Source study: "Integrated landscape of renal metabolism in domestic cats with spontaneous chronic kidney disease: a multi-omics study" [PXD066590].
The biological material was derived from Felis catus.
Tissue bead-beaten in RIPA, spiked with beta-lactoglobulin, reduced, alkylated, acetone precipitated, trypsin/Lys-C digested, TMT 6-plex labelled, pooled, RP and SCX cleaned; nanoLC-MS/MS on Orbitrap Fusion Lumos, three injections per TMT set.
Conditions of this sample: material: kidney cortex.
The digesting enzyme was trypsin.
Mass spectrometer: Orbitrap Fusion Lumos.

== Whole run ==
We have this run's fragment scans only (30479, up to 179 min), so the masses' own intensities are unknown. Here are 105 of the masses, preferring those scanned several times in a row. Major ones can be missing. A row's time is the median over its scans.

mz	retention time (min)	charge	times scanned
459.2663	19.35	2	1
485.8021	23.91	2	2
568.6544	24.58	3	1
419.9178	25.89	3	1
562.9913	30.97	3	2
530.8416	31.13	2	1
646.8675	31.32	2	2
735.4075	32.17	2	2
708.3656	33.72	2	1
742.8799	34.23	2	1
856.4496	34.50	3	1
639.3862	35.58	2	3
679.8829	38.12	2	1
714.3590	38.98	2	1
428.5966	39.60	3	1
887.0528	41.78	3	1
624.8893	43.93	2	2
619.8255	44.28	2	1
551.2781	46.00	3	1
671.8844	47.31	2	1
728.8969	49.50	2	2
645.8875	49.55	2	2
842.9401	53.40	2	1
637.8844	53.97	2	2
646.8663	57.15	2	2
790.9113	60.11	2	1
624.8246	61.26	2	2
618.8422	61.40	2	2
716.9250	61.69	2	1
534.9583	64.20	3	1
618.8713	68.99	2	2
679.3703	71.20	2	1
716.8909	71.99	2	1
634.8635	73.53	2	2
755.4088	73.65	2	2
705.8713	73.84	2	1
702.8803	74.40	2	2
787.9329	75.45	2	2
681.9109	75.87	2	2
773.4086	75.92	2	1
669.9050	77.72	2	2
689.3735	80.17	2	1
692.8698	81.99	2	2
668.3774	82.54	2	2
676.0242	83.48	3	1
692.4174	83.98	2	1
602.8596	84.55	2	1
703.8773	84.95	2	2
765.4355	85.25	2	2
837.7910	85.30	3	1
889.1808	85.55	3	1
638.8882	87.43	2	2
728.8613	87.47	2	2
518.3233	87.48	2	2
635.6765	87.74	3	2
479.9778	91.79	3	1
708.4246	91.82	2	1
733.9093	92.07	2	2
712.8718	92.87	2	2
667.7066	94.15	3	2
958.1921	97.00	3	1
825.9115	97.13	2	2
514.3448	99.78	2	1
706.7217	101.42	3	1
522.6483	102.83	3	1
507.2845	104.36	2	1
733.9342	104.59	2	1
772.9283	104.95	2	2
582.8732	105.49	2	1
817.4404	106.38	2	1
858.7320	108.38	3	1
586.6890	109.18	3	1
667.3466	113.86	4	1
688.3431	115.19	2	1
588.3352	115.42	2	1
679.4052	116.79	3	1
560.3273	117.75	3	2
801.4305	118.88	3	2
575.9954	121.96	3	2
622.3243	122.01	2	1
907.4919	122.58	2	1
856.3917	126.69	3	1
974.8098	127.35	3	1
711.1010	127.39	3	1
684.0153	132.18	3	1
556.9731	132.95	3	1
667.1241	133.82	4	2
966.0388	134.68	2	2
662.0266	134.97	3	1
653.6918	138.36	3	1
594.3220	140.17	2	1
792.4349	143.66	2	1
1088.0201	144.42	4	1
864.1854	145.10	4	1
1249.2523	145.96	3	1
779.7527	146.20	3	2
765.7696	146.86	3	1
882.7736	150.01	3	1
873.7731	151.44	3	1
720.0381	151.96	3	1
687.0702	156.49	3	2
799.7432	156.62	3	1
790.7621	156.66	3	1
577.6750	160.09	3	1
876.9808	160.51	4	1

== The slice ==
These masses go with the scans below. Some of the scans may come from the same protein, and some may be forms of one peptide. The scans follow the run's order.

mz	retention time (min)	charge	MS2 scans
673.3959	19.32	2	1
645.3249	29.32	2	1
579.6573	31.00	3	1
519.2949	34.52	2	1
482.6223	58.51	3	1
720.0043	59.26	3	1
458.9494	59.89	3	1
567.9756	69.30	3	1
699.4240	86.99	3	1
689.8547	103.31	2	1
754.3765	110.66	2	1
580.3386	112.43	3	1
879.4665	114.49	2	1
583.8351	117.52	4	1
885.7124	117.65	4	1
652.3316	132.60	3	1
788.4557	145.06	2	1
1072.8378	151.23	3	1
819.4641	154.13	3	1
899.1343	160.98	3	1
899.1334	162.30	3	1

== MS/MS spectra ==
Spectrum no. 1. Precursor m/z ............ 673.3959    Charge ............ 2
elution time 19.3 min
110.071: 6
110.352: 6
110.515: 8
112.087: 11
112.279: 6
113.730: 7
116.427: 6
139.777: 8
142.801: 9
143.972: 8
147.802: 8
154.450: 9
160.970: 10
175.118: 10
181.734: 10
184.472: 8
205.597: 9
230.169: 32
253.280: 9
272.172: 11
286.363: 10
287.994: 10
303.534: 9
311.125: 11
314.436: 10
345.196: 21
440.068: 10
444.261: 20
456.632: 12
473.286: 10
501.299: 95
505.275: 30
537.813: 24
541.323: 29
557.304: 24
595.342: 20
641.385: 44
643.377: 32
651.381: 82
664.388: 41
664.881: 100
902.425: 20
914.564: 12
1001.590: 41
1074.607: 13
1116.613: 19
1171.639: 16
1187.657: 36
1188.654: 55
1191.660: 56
Assignments:
175.12,y1
272.17,y2
557.30,y5
914.56,y6
1001.59,y7
501.30,y7^2+
345.20,b1
1074.61,b6
537.81,b6^2+
664.39,prec-H2O^2+
664.88,prec-NH3^2+
112.09,Imm-R-NH3
230.17,tag ion
Leading candidate: [+229.1629]-DSK[+229.1629]PSTPR (prob. 95%)
Protein: Nucleophosmin (NPM1, A0ABI7YEU4)

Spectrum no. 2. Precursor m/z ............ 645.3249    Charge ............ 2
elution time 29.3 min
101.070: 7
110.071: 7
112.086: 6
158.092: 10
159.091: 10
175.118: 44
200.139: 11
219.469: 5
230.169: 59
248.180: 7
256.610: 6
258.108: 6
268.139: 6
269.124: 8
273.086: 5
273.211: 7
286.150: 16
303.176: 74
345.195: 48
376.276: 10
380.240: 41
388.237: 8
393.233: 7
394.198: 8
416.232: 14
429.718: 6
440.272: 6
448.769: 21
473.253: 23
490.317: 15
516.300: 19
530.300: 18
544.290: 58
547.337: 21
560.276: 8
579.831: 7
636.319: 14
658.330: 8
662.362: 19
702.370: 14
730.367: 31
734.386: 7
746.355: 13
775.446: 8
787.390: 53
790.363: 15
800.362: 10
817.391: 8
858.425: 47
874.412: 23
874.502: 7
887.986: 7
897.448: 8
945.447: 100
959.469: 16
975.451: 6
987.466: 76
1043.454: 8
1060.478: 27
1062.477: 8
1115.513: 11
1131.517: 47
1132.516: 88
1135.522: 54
Assignments:
175.12,y1
303.18,y2
560.28,y5
746.36,y6
817.39,y7
874.41,y8
945.45,y9
345.20,b1
416.23,b2
473.25,b3
544.29,b4
730.37,b5
787.39,b6
858.43,b7
987.47,b8
158.09,y1-NH3
286.15,y2-NH3
800.36,y7-NH3
388.24,a2
702.37,a5
959.47,a8
636.32,prec-H2O^2+
258.11,int. EQ
101.07,Imm-Q
112.09,Imm-R-NH3
159.09,Imm-W
230.17,tag ion
Leading candidate: [+229.1629]-DAGAWGAEQR (prob. 99%)
Protein: Galectin (LGALS1, A0ABI8A288)

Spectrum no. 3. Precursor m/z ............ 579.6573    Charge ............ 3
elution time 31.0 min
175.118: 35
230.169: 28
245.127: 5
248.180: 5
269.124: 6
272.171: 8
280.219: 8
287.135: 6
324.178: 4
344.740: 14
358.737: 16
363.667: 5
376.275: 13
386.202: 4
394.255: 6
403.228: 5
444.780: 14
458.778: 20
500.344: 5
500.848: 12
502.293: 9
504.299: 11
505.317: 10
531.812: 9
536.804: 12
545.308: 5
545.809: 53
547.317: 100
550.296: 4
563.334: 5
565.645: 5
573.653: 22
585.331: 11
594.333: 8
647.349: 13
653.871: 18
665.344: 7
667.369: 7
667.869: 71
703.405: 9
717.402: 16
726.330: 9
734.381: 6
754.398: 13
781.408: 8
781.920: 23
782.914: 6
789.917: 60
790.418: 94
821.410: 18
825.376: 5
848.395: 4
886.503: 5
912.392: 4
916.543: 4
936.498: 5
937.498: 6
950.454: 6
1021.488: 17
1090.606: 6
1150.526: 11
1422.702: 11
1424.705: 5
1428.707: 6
Assignments:
175.12,y1
403.23,y3
550.30,y4
647.35,y5
324.18,y5^2+
734.38,y6
821.41,y7
950.45,y8
1021.49,y9
1150.53,y10
358.74,b2^2+
394.26,b3^2+
916.54,b4
458.78,b4^2+
502.29,b5^2+
1090.61,b6
545.81,b6^2+
594.33,b7^2+
667.87,b8^2+
717.40,b9^2+
781.92,b10^2+
287.14,y2-NH3
386.20,y3-NH3
536.80,b6-H2O^2+
585.33,b7-H2O^2+
573.65,prec-H2O^3+
245.13,int. PF
230.17,tag ion
Leading candidate: [+229.1629]-K[+229.1629]EAESSPFVER (prob. 99%)
Protein: Histidine kinase/HSP90-like ATPase domain-containing protein (HSP90B1, A0ABI7Y6V5)

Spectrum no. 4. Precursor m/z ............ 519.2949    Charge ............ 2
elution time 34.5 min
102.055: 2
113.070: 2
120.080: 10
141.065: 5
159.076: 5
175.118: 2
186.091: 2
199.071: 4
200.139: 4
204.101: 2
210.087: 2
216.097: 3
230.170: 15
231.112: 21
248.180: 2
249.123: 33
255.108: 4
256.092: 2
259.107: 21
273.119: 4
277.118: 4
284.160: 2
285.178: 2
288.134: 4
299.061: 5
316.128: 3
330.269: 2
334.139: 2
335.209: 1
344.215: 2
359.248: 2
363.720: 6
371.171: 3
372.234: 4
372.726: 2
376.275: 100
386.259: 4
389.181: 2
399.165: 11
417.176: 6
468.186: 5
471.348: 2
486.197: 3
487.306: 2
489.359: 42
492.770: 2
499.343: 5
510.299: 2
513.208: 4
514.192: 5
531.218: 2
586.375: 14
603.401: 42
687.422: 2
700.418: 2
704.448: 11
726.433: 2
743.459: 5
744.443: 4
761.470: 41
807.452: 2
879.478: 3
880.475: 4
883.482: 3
Assignments:
376.28,y1
489.36,y2
603.40,y3
704.45,y4
761.47,y5
277.12,b2
334.14,b3
359.25,y1-NH3
471.35,y2-H2O
586.38,y3-NH3
687.42,y4-NH3
344.22,y4-NH3^2+
743.46,y5-H2O
744.44,y5-NH3
372.23,y5-H2O^2+
372.73,y5-NH3^2+
259.11,b2-H2O
316.13,b3-H2O
417.18,b4-H2O
531.22,b5-H2O
102.06,a1
249.12,a2
141.07,int. GT-H2O
159.08,int. GT
216.10,int. TN
255.11,int. GTN-H2O
273.12,int. GTN
120.08,Imm-F
230.17,tag ion
Leading candidate: EFGTNIK[+229.1629] (prob. 99%)
Protein: Histidine kinase/HSP90-like ATPase domain-containing protein (HSP90B1, A0ABI7Y6V5)

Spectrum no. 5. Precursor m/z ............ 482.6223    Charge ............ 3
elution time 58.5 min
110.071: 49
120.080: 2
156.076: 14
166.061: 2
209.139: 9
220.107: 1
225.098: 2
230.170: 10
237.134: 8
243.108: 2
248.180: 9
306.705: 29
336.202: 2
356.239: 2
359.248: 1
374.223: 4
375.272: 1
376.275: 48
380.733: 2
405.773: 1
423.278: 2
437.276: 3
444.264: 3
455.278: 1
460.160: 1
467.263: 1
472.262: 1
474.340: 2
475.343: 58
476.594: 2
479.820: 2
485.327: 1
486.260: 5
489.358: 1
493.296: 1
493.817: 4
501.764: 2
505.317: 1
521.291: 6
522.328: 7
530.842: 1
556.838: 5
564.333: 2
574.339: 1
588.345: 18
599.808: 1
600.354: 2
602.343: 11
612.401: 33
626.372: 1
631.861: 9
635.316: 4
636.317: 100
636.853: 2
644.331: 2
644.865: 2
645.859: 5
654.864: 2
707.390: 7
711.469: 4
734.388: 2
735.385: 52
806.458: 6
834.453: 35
Assignments:
376.28,y1
475.34,y2
612.40,y3
306.71,y3^2+
711.47,y4
356.24,y4^2+
405.77,y5^2+
374.22,b2
521.29,b3
636.32,b4
735.39,b5
834.45,b6
486.26,b7^2+
359.25,y1-NH3
493.30,a3
707.39,a5
806.46,a6
209.14,int. VH-CO
237.13,int. VH
336.20,int. VVH
110.07,Imm-H
120.08,Imm-F
230.17,tag ion
Leading candidate: [+229.1629]-GSFDVVHVK[+229.1629] (prob. 99%)
Protein: Small ribosomal subunit protein eS4 (RPS4X, P62705)

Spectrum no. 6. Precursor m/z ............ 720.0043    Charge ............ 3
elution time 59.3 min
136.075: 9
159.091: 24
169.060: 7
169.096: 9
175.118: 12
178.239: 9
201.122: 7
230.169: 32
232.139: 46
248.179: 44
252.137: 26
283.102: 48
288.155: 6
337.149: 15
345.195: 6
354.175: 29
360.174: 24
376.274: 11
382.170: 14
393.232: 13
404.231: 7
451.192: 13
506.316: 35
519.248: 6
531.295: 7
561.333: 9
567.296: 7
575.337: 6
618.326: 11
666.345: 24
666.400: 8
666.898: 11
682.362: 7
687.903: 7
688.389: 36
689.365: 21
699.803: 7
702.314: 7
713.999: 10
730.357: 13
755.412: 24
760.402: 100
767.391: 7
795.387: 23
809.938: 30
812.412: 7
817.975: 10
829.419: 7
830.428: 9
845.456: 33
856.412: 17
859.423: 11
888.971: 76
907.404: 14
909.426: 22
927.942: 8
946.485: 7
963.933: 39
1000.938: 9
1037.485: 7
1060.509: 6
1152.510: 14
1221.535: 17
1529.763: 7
Assignments:
175.12,y1
232.14,y2
252.14,y4^2+
360.17,y6^2+
699.80,y11^2+
907.40,y16^2+
345.20,b1
531.30,b3
618.33,b4
689.37,b5
760.40,b6
946.49,b7
963.93,b15^2+
702.31,y6-NH3
404.23,a2
714.00,prec-H2O^3+
136.08,Imm-Y
159.09,Imm-W
230.17,tag ion
Leading candidate: [+229.1629]-DSVSAAWNTYDTDRDGR (prob. 99%)
Protein: EF-hand domain-containing protein (RCN3, A0ABI7ZP81)

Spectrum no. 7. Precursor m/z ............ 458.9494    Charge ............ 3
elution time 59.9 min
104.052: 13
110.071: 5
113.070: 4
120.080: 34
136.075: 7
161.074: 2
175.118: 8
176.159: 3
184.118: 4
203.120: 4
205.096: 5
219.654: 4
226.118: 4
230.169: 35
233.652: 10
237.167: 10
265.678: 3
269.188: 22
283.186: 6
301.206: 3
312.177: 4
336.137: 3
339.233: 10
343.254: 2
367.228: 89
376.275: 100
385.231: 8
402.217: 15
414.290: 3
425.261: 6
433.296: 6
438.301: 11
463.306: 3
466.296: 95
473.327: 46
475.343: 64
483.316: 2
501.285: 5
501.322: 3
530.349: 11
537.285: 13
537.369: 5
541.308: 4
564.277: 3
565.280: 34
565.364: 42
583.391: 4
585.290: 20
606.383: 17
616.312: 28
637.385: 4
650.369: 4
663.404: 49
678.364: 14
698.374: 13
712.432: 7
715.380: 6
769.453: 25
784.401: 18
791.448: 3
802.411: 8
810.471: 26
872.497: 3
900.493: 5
Assignments:
376.28,y1
475.34,y2
606.38,y3
663.40,y4
810.47,y5
367.23,b1
184.12,b1^2+
466.30,b2
233.65,b2^2+
565.36,b3
283.19,b3^2+
712.43,b4
769.45,b5
385.23,b5^2+
900.49,b6
339.23,a1
438.30,a2
537.37,a3
872.50,a6
205.10,int. FG
336.14,int. FGM
104.05,Imm-M
110.07,Imm-H
120.08,Imm-F
230.17,tag ion
Leading candidate: [+229.1629]-HVVFGMVK[+229.1629] (prob. 99%)
Protein: Peptidyl-prolyl cis-trans isomerase A (PPIA, Q8HXS3)
Another precursor seems to contribute: [+229.1629]-DGYILC[+57.0215]LHR/3 at m/z 459.25, with y1 175.12, y2 312.18, b2 402.22, y3 425.26, b3 565.28, y4 585.29, b4 678.36, y5 698.37, b5 791.45

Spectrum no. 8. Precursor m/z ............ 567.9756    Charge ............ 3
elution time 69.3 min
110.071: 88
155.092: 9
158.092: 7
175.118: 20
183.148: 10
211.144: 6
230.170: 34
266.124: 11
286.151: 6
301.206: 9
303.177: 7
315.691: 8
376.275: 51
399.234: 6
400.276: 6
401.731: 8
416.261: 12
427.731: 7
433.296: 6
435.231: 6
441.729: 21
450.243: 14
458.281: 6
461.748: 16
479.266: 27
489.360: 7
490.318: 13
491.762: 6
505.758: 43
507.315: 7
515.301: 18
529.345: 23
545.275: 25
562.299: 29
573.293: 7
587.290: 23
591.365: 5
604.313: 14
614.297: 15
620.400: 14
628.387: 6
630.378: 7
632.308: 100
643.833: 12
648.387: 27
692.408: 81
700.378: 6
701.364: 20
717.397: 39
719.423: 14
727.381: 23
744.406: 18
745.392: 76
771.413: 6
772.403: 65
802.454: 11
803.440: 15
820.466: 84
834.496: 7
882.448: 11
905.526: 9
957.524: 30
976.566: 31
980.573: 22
Assignments:
175.12,y1
303.18,y2
416.26,y3
529.35,y4
692.41,y5
820.47,y6
957.52,y7
479.27,y7^2+
545.28,b3
632.31,b4
745.39,b5
882.45,b6
441.73,b6^2+
505.76,b7^2+
587.29,b8^2+
643.83,b9^2+
700.38,b10^2+
158.09,y1-NH3
286.15,y2-NH3
399.23,y3-NH3
803.44,y6-NH3
614.30,b4-H2O
727.38,b5-H2O
604.31,a4
717.40,a5
562.30,prec-NH3^3+
266.12,int. HQ
110.07,Imm-H
230.17,tag ion
Leading candidate: [+229.1629]-DAESIHQYLLQR (prob. 98%)
Protein: Aminopeptidase (NPEPPS, A0ABI7XWW4)

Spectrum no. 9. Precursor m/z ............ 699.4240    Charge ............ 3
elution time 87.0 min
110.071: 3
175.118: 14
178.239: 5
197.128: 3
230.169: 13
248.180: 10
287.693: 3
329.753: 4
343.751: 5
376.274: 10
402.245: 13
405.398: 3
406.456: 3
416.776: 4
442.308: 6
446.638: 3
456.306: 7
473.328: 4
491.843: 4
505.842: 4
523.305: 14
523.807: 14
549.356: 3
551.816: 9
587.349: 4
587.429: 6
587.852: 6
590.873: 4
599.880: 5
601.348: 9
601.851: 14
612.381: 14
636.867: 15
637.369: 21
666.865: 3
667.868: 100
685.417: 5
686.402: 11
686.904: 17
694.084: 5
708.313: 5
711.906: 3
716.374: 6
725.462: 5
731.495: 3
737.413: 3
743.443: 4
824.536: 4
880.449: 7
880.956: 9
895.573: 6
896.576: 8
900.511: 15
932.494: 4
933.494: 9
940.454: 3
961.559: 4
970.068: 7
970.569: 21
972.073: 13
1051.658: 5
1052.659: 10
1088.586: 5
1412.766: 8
Assignments:
175.12,y1
612.38,y5
725.46,y6
824.54,y7
895.57,y8
1051.66,y10
587.43,b1
523.31,b6^2+
551.82,b7^2+
601.35,b8^2+
636.87,b9^2+
686.40,b10^2+
230.17,tag ion
523.81,b6^2+ isotope
601.85,b8^2+ isotope
637.37,b9^2+ isotope
686.90,b10^2+ isotope
Leading candidate: [+229.1629]-K[+229.1629]GQSADGVAVIPVLQR (prob. 99%)
Protein: Nudix hydrolase domain-containing protein (NUDT5, A0ABI7Z1V7)

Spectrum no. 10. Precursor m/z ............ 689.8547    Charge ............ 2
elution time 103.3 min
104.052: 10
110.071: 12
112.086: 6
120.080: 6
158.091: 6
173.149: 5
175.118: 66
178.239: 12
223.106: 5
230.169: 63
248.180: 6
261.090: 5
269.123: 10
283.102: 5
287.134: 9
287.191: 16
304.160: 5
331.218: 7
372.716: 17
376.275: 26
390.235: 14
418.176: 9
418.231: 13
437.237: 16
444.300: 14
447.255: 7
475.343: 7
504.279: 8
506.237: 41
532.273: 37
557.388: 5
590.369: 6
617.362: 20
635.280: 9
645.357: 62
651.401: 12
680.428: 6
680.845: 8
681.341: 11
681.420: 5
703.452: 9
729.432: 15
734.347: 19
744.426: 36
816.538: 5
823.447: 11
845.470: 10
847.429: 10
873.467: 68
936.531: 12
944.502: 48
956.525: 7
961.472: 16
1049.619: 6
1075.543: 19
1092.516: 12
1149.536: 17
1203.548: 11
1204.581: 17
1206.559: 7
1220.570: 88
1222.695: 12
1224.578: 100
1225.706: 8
Assignments:
175.12,y1
304.16,y2
506.24,y4
635.28,y5
734.35,y6
847.43,y7
961.47,y8
1092.52,y9
287.19,b1
418.23,b2
532.27,b3
645.36,b4
744.43,b5
873.47,b6
944.50,b7
1075.54,b8
1204.58,b9
158.09,y1-NH3
287.13,y2-NH3
418.18,y3-NH3
390.24,a2
504.28,a3
617.36,a4
845.47,a6
680.85,prec-H2O^2+
681.34,prec-NH3^2+
261.09,int. ME
104.05,Imm-M
112.09,Imm-R-NH3
230.17,tag ion
Leading candidate: [+229.1629]-GMNIVEAMER (prob. 99%)
Protein: Peptidyl-prolyl cis-trans isomerase A (PPIA, Q8HXS3)

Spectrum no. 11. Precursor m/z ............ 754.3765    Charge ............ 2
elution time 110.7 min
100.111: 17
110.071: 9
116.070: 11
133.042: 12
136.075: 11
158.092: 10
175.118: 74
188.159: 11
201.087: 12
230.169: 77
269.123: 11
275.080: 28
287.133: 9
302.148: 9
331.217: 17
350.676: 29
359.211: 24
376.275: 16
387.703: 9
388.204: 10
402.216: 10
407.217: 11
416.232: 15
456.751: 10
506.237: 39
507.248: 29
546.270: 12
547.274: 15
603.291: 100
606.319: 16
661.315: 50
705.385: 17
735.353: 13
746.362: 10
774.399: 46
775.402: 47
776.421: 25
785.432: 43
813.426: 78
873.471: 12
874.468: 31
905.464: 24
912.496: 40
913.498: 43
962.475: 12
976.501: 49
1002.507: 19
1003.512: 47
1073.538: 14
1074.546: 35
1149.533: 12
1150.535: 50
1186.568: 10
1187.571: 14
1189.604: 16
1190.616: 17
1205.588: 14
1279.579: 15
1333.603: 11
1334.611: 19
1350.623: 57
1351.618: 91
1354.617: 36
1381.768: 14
Compared with scan 10, the neutral mass is about 129.04 Da heavier. The peaks in common include that scan's y1 and y4. Moved by the same mass: scan 10's b1 to 416.23 (b2 here), b2 to 547.27 (b3 here), b3 to 661.32 (b4 here), b4 to 774.40 (b5 here), b5 to 873.47 (b6 here).
Assignments:
175.12,y1
506.24,y4
1149.53,y10
359.21,b1
416.23,b2
547.27,b3
661.32,b4
774.40,b5
873.47,b6
1002.51,b7
1073.54,b8
158.09,y1-NH3
287.13,y2-NH3
1186.57,b9-H2O
331.22,a1
230.17,tag ion
1187.57,b9-H2O isotope
Leading candidate: [+229.1629]-EGMNIVEAMER (prob. 99%)
Protein: Peptidyl-prolyl cis-trans isomerase A (PPIA, Q8HXS3)

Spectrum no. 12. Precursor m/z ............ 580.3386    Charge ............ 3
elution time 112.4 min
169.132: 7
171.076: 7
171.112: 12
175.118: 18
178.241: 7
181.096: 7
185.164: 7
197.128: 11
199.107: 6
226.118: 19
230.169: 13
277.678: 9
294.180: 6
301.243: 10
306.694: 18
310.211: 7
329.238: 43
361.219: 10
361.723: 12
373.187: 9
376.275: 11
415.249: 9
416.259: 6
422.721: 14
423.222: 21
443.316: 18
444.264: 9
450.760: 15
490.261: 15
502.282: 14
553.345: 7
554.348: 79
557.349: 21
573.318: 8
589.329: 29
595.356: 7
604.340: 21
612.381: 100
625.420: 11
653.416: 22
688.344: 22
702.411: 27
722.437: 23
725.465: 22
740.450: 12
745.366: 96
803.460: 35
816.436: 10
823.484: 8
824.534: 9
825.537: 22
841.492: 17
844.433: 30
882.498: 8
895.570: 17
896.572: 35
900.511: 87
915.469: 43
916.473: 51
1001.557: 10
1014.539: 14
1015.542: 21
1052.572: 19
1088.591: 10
Relative to scan 9, this peptide measures about 357.26 Da lighter. Recurring here: scan 9's y1, y5, y6, y7 and y8.
Assignments:
175.12,y1
416.26,y3
612.38,y5
306.69,y5^2+
725.47,y6
824.53,y7
895.57,y8
415.25,b2
502.28,b3
573.32,b4
688.34,b5
745.37,b6
844.43,b7
915.47,b8
1014.54,b9
595.36,y5-NH3
816.44,a7
310.21,int. VIP
230.17,tag ion
Leading candidate: [+229.1629]-GQSADGVAVIPVLQR (prob. 99%)
Protein: Nudix hydrolase domain-containing protein (NUDT5, A0ABI7Z1V7)

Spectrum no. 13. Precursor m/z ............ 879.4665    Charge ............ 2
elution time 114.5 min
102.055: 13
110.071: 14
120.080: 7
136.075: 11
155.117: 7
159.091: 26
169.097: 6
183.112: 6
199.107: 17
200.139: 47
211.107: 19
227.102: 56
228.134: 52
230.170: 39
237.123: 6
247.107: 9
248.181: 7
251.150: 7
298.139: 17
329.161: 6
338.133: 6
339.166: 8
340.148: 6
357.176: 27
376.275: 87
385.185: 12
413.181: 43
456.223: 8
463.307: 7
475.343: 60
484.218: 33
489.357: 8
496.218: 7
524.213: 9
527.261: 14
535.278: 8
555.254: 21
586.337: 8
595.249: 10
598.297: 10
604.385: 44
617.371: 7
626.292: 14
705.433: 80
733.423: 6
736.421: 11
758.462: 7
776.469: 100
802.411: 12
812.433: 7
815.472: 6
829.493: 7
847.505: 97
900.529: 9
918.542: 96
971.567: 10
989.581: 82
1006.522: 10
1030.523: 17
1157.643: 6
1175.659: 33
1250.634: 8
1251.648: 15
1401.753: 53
Assignments:
376.28,y1
475.34,y2
604.39,y3
705.43,y4
776.47,y5
847.51,y6
918.54,y7
989.58,y8
1175.66,y9
1401.75,y11
228.13,b2
357.18,b3
758.46,y5-H2O
829.49,y6-H2O
900.53,y7-H2O
971.57,y8-H2O
1157.64,y9-H2O
211.11,b2-NH3
339.17,b3-H2O
340.15,b3-NH3
200.14,a2
199.11,int. EP-CO
227.10,int. EP
329.16,int. WAA
413.18,int. PEW
484.22,int. PEWA
555.25,int. PEWAA
626.29,int. PEWAAA
102.06,Imm-E
159.09,Imm-W
230.17,tag ion
Leading candidate: NLEPEWAAAATEVK[+229.1629] (prob. 99%)
Protein: Protein disulfide-isomerase A6 (PDIA6, A0ABI7X3W3)

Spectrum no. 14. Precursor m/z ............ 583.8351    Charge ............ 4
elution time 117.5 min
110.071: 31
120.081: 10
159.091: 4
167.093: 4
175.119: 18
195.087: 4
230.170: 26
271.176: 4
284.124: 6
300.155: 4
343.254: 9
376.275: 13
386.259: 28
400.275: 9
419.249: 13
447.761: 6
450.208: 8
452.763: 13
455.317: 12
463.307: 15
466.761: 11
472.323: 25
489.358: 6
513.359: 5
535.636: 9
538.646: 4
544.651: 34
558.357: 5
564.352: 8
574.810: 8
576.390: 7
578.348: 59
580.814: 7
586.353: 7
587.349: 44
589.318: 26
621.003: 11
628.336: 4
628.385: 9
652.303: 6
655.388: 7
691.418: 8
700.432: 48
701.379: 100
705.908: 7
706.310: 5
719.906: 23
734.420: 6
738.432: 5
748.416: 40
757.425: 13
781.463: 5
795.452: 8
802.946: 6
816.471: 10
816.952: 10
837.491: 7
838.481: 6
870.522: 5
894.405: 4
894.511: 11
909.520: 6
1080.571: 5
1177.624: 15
Assignments:
175.12,y1
472.32,y4
587.35,y5
700.43,y6
837.49,y7
419.25,y7^2+
894.51,y8
447.76,y8^2+
1080.57,y10
1177.62,y11
589.32,y11^2+
816.47,y13^2+
544.65,y13^3+
343.25,b1
400.28,b2
586.35,b3
701.38,b4
578.35,b6^2+
655.39,b8^2+
719.91,b9^2+
748.42,b10^2+
816.95,b11^2+
621.00,b13^3+
271.18,y2-NH3
558.36,a3
167.09,int. GH-CO
195.09,int. GH
284.12,int. PGE
300.16,int. LDA
455.32,int. PK[+229.1629]
738.43,int. PK[+229.1629]PGE
795.45,int. PK[+229.1629]PGEG
110.07,Imm-H
159.09,Imm-W
230.17,tag ion
Leading candidate: [+229.1629]-LGWDPK[+229.1629]PGEGHLDALLR (prob. 99%)
Protein: Aminopeptidase (NPEPPS, A0ABI7XWW4)

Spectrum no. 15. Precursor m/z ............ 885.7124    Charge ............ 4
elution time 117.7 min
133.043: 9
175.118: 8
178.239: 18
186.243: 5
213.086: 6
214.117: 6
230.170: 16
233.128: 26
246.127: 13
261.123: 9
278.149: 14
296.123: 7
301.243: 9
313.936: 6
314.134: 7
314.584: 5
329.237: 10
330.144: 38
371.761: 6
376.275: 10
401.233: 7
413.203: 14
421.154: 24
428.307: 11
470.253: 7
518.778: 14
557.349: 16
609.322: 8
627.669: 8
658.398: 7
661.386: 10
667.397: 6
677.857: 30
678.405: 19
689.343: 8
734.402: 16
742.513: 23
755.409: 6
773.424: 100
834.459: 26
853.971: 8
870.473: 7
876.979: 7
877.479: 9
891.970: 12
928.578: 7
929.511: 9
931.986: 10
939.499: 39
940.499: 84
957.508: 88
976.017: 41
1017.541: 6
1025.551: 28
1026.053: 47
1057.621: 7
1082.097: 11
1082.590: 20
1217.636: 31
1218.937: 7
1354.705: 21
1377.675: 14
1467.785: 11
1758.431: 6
Assignments:
175.12,y1
742.51,y4
371.76,y4^2+
928.58,y6
1057.62,y7
1354.71,y9
677.86,y9^2+
1467.79,y10
734.40,y10^2+
834.46,y12^2+
891.97,y13^2+
940.50,y14^2+
976.02,y15^2+
1025.55,y16^2+
1082.10,y17^2+
329.24,b1
428.31,b2
557.35,b3
658.40,b4
773.42,b5
870.47,b6
957.51,b7
1217.64,b9
931.99,y14-NH3^2+
755.41,b5-H2O
939.50,b7-H2O
301.24,a1
929.51,a7
213.09,int. DP
233.13,int. PY-CO
261.12,int. PY
296.12,int. TDP-H2O
314.13,int. TDP
413.20,int. PDTV
421.15,int. PYC[+57.0215]
133.04,Imm-C(cam)
230.17,tag ion
1026.05,y16^2+ isotope
1082.59,y17^2+ isotope
Leading candidate: [+229.1629]-VVETDPSPYC[+57.0215]IVAPDTVIHC[+57.0215]EGEPIK[+229.1629]R (prob. 99%)
Protein: Transitional endoplasmic reticulum ATPase (VCP, A0ABI7XMA1)

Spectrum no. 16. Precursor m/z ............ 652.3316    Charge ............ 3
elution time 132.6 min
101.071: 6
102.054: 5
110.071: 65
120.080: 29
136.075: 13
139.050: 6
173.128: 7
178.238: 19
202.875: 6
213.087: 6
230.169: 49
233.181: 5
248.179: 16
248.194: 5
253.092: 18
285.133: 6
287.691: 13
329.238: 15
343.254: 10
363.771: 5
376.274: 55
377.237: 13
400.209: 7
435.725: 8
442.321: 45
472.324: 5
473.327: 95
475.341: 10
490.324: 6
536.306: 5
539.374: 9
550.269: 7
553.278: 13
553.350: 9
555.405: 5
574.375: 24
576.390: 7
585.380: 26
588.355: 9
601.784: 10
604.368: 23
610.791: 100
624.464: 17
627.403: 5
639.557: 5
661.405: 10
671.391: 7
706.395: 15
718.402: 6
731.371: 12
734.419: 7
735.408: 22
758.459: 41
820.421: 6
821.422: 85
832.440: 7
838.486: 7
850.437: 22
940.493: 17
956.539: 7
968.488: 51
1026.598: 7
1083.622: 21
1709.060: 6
Assignments:
376.27,y1
473.33,y2
604.37,y3
735.41,y4
850.44,y5
377.24,b1
490.32,b2
706.40,b4
821.42,b5
968.49,b6
553.28,b7^2+
610.79,b8^2+
601.78,b8-H2O^2+
940.49,a6
253.09,int. HD
285.13,int. FH
110.07,Imm-H
120.08,Imm-F
230.17,tag ion
Leading candidate: [+229.1629]-FITDDFHDMMPK[+229.1629] (prob. 99%)
Protein: Histidine kinase/HSP90-like ATPase domain-containing protein (HSP90B1, A0ABI7Y6V5)

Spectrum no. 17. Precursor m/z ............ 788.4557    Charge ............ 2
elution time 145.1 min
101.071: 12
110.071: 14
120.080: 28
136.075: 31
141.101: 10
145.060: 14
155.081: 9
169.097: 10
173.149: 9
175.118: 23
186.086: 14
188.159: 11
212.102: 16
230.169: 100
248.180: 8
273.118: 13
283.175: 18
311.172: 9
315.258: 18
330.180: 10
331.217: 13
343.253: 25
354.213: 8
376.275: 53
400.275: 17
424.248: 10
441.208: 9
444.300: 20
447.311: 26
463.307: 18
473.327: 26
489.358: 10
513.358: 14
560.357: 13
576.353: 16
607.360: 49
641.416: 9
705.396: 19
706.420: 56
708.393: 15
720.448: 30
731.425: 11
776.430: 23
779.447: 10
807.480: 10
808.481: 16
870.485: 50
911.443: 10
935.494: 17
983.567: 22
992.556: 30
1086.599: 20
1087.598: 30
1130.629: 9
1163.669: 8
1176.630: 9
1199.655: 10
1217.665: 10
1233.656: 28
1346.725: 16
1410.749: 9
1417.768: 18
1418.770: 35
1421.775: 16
Assignments:
175.12,y1
706.42,y6
935.49,y8
1176.63,y10
1233.66,y11
343.25,b1
400.28,b2
513.36,b3
641.42,b4
870.49,b6
983.57,b7
1130.63,b8
1217.67,b9
1199.66,b9-H2O
315.26,a1
779.45,prec-H2O^2+
101.07,Imm-Q
120.08,Imm-F
230.17,tag ion
Leading candidate: [+229.1629]-LGLQNDLFSLAR (prob. 99%)
Protein: Aminopeptidase (NPEPPS, A0ABI7XWW4)

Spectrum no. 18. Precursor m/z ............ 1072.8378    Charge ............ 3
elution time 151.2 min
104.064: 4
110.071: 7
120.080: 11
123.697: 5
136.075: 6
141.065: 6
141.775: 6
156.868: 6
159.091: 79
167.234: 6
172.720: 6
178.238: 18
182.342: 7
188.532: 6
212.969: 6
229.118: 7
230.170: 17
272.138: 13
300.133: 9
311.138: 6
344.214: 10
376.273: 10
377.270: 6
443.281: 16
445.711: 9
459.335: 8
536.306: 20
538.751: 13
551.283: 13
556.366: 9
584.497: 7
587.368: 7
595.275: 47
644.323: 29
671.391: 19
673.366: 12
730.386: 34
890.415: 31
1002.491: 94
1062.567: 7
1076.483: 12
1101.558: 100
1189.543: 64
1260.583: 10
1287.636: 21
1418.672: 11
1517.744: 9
Assignments:
376.27,y1
536.31,y2
673.37,y3
730.39,y4
890.42,y5
445.71,y5^2+
1076.48,y6
538.75,y6^2+
1189.54,y7
595.28,y7^2+
1260.58,y8
344.21,b1
443.28,b2
556.37,b3
671.39,b4
1002.49,b7
1101.56,b8
1287.64,b9
1418.67,b10
1517.74,b11
229.12,int. LD
272.14,int. P[+15.9949]W-CO
300.13,int. P[+15.9949]W
311.14,int. FY
110.07,Imm-H
120.08,Imm-F
136.08,Imm-Y
159.09,Imm-W
230.17,tag ion
Leading candidate: [+229.1629]-NVLDSEDVWMVEFYAP[+15.9949]WC[+57.0215]GHC[+57.0215]K[+229.1629] (prob. 65%) or [+229.1629]-NVLDSEDVWMVEFYAPW[+15.9949]C[+57.0215]GHC[+57.0215]K[+229.1629] (prob. 35%)
The doubt is over which residue is modified.
Protein: Protein disulfide-isomerase A6 (PDIA6, A0ABI7X3W3)

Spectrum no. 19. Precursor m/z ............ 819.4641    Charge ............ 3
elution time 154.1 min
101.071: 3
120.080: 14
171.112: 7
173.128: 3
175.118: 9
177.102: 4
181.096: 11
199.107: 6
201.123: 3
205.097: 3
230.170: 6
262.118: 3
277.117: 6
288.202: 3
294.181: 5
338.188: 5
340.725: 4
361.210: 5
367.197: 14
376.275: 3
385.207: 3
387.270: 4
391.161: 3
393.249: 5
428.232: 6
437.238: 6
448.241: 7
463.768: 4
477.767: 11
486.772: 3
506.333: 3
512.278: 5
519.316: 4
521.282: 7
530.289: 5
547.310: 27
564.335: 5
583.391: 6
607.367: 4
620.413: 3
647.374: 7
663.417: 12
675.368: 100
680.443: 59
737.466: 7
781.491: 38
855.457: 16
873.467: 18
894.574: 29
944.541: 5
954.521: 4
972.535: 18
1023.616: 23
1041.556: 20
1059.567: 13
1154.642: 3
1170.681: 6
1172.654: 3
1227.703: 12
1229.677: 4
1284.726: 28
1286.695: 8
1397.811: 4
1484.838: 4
Assignments:
175.12,y1
288.20,y2
387.27,y3
583.39,y5
680.44,y6
340.73,y6^2+
781.49,y7
894.57,y8
1023.62,y9
1170.68,y10
1227.70,y11
1284.73,y12
1397.81,y13
1484.84,y14
361.21,b1
448.24,b2
547.31,b3
675.37,b4
873.47,b6
972.54,b7
1059.57,b8
1172.65,b9
1229.68,b10
1286.70,b11
663.42,y6-NH3
855.46,b6-H2O
954.52,b7-H2O
1041.56,b8-H2O
1154.64,b9-H2O
519.32,a3
647.37,a4
944.54,a7
171.11,int. LG
173.13,int. TV-CO
177.10,int. GF-CO
181.10,int. PT-H2O
199.11,int. PT
201.12,int. TV
205.10,int. GF
262.12,int. GGF
277.12,int. FE
294.18,int. PPV
385.21,int. PTVS
391.16,int. GGFE
393.25,int. PPVV
506.33,int. PPVVL
101.07,Imm-Q
120.08,Imm-F
230.17,tag ion
Leading candidate: [+229.1629]-MSVQPTVSLGGFEITPPVVLR (prob. 99%)
Protein: Nucleophosmin (NPM1, A0ABI7YEU4)

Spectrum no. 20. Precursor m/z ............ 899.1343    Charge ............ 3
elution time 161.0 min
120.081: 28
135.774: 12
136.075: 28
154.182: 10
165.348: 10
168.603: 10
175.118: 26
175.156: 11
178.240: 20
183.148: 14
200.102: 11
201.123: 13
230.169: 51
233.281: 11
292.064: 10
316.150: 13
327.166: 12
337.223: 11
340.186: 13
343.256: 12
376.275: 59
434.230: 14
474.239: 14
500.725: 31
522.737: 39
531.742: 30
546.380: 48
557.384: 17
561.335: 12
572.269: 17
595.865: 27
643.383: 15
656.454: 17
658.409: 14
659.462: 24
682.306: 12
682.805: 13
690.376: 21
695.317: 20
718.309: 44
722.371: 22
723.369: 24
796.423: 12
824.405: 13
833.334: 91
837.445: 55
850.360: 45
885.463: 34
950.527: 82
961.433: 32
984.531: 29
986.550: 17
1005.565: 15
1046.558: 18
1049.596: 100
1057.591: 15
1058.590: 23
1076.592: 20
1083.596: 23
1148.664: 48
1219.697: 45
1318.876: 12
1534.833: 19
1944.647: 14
Assignments:
175.12,y1
561.34,y5
690.38,y6
837.45,y7
950.53,y8
1049.60,y9
1148.66,y10
1219.70,y11
1534.83,y14
961.43,b6
531.74,b7^2+
682.31,b10^2+
522.74,b7-H2O^2+
572.27,b8-H2O^2+
316.15,int. SDL
120.08,Imm-F
230.17,tag ion
682.81,b10^2+ isotope
Leading candidate: EDEDDK[+229.1629]TVSDLAVVLFETATLR (prob. 99%)
Protein: Histidine kinase/HSP90-like ATPase domain-containing protein (HSP90B1, A0ABI7Y6V5)

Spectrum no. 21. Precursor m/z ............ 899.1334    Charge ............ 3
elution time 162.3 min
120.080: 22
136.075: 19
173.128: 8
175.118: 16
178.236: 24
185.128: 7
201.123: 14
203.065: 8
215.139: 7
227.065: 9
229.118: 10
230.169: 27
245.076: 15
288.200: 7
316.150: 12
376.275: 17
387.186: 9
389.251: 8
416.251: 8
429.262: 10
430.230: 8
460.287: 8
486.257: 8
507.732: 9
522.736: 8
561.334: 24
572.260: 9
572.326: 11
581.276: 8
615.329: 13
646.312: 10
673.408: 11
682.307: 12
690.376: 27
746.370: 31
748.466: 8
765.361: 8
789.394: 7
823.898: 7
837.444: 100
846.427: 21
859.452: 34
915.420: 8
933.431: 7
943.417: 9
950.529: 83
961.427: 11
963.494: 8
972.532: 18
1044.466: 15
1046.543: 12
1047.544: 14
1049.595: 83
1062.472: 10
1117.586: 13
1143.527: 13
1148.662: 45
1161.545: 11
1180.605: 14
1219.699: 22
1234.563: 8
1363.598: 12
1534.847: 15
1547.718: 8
Same precursor as scan 20. Recurring here: that scan's y5, y6, y7, y8, y9, y10, y11 and y14.
Assignments:
175.12,y1
288.20,y2
389.25,y3
460.29,y4
561.33,y5
690.38,y6
837.44,y7
950.53,y8
1049.60,y9
1148.66,y10
1219.70,y11
1534.85,y14
245.08,b2
961.43,b6
1062.47,b7
1161.55,b8
581.28,b8^2+
1363.60,b10
682.31,b10^2+
1547.72,b12
823.90,b13^2+
227.07,b2-H2O
943.42,b6-H2O
1044.47,b7-H2O
522.74,b7-H2O^2+
1143.53,b8-H2O
765.36,b12-H2O^2+
933.43,a6
173.13,int. TV-CO
185.13,int. LA
201.12,int. TV
203.07,int. SD
215.14,int. TL
229.12,int. DL
316.15,int. SDL
387.19,int. SDLA
673.41,int. DK[+229.1629]TV
120.08,Imm-F
230.17,tag ion
Leading candidate: EDEDDK[+229.1629]TVSDLAVVLFETATLR (prob. 99%)
Protein: Histidine kinase/HSP90-like ATPase domain-containing protein (HSP90B1, A0ABI7Y6V5)

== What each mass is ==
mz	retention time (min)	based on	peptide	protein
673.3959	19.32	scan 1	[+229.1629]-DSK[+229.1629]PSTPR	NPM1
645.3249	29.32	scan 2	[+229.1629]-DAGAWGAEQR	LGALS1
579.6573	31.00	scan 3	[+229.1629]-K[+229.1629]EAESSPFVER	HSP90B1
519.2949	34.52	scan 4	EFGTNIK[+229.1629]	HSP90B1
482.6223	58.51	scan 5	[+229.1629]-GSFDVVHVK[+229.1629]	RPS4X
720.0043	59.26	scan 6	[+229.1629]-DSVSAAWNTYDTDRDGR	RCN3
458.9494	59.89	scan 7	[+229.1629]-HVVFGMVK[+229.1629]	PPIA
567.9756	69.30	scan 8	[+229.1629]-DAESIHQYLLQR	NPEPPS
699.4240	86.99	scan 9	[+229.1629]-K[+229.1629]GQSADGVAVIPVLQR	NUDT5
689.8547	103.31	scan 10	[+229.1629]-GMNIVEAMER	PPIA
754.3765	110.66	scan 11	[+229.1629]-EGMNIVEAMER	PPIA
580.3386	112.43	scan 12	[+229.1629]-GQSADGVAVIPVLQR	NUDT5
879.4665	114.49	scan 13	NLEPEWAAAATEVK[+229.1629]	PDIA6
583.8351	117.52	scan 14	[+229.1629]-LGWDPK[+229.1629]PGEGHLDALLR	NPEPPS
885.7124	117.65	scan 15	[+229.1629]-VVETDPSPYC[+57.0215]IVAPDTVIHC[+57.0215]EGEPIK[+229.1629]R	VCP
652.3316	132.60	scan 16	[+229.1629]-FITDDFHDMMPK[+229.1629]	HSP90B1
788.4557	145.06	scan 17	[+229.1629]-LGLQNDLFSLAR	NPEPPS
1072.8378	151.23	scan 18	[+229.1629]-NVLDSEDVWMVEFYAP[+15.9949]WC[+57.0215]GHC[+57.0215]K[+229.1629] (site uncertain)	PDIA6
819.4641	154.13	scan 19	[+229.1629]-MSVQPTVSLGGFEITPPVVLR	NPM1
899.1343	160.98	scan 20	EDEDDK[+229.1629]TVSDLAVVLFETATLR	HSP90B1
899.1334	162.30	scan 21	EDEDDK[+229.1629]TVSDLAVVLFETATLR	HSP90B1

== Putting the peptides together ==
- Scans 1 and 19: 2 peptides of Nucleophosmin (NPM1, A0ABI7YEU4). These scans cover residues 81-101 and 214-221 of its 294 residues.
- Scans 3, 4, 16, 20 and 21: 4 peptides of Histidine kinase/HSP90-like ATPase domain-containing protein (HSP90B1, A0ABI7Y6V5). These scans cover residues 333-344, 403-409, 463-473 and 619-640 of its 720 residues.
- Scans 7, 10 and 11: 3 peptides of Peptidyl-prolyl cis-trans isomerase A (PPIA, Q8HXS3). These scans cover residues 126-144 of its 164 residues.
- Scans 8, 14 and 17: 3 peptides of Aminopeptidase (NPEPPS, A0ABI7XWW4). These scans cover residues 616-627, 690-706 and 901-912 of its 919 residues.
- Scans 9 and 12: 2 peptides of Nudix hydrolase domain-containing protein (NUDT5, A0ABI7Z1V7). These scans cover residues 55-70 of its 219 residues.
- Scans 13 and 18: 2 peptides of Protein disulfide-isomerase A6 (PDIA6, A0ABI7X3W3). These scans cover residues 173-208 of its 440 residues.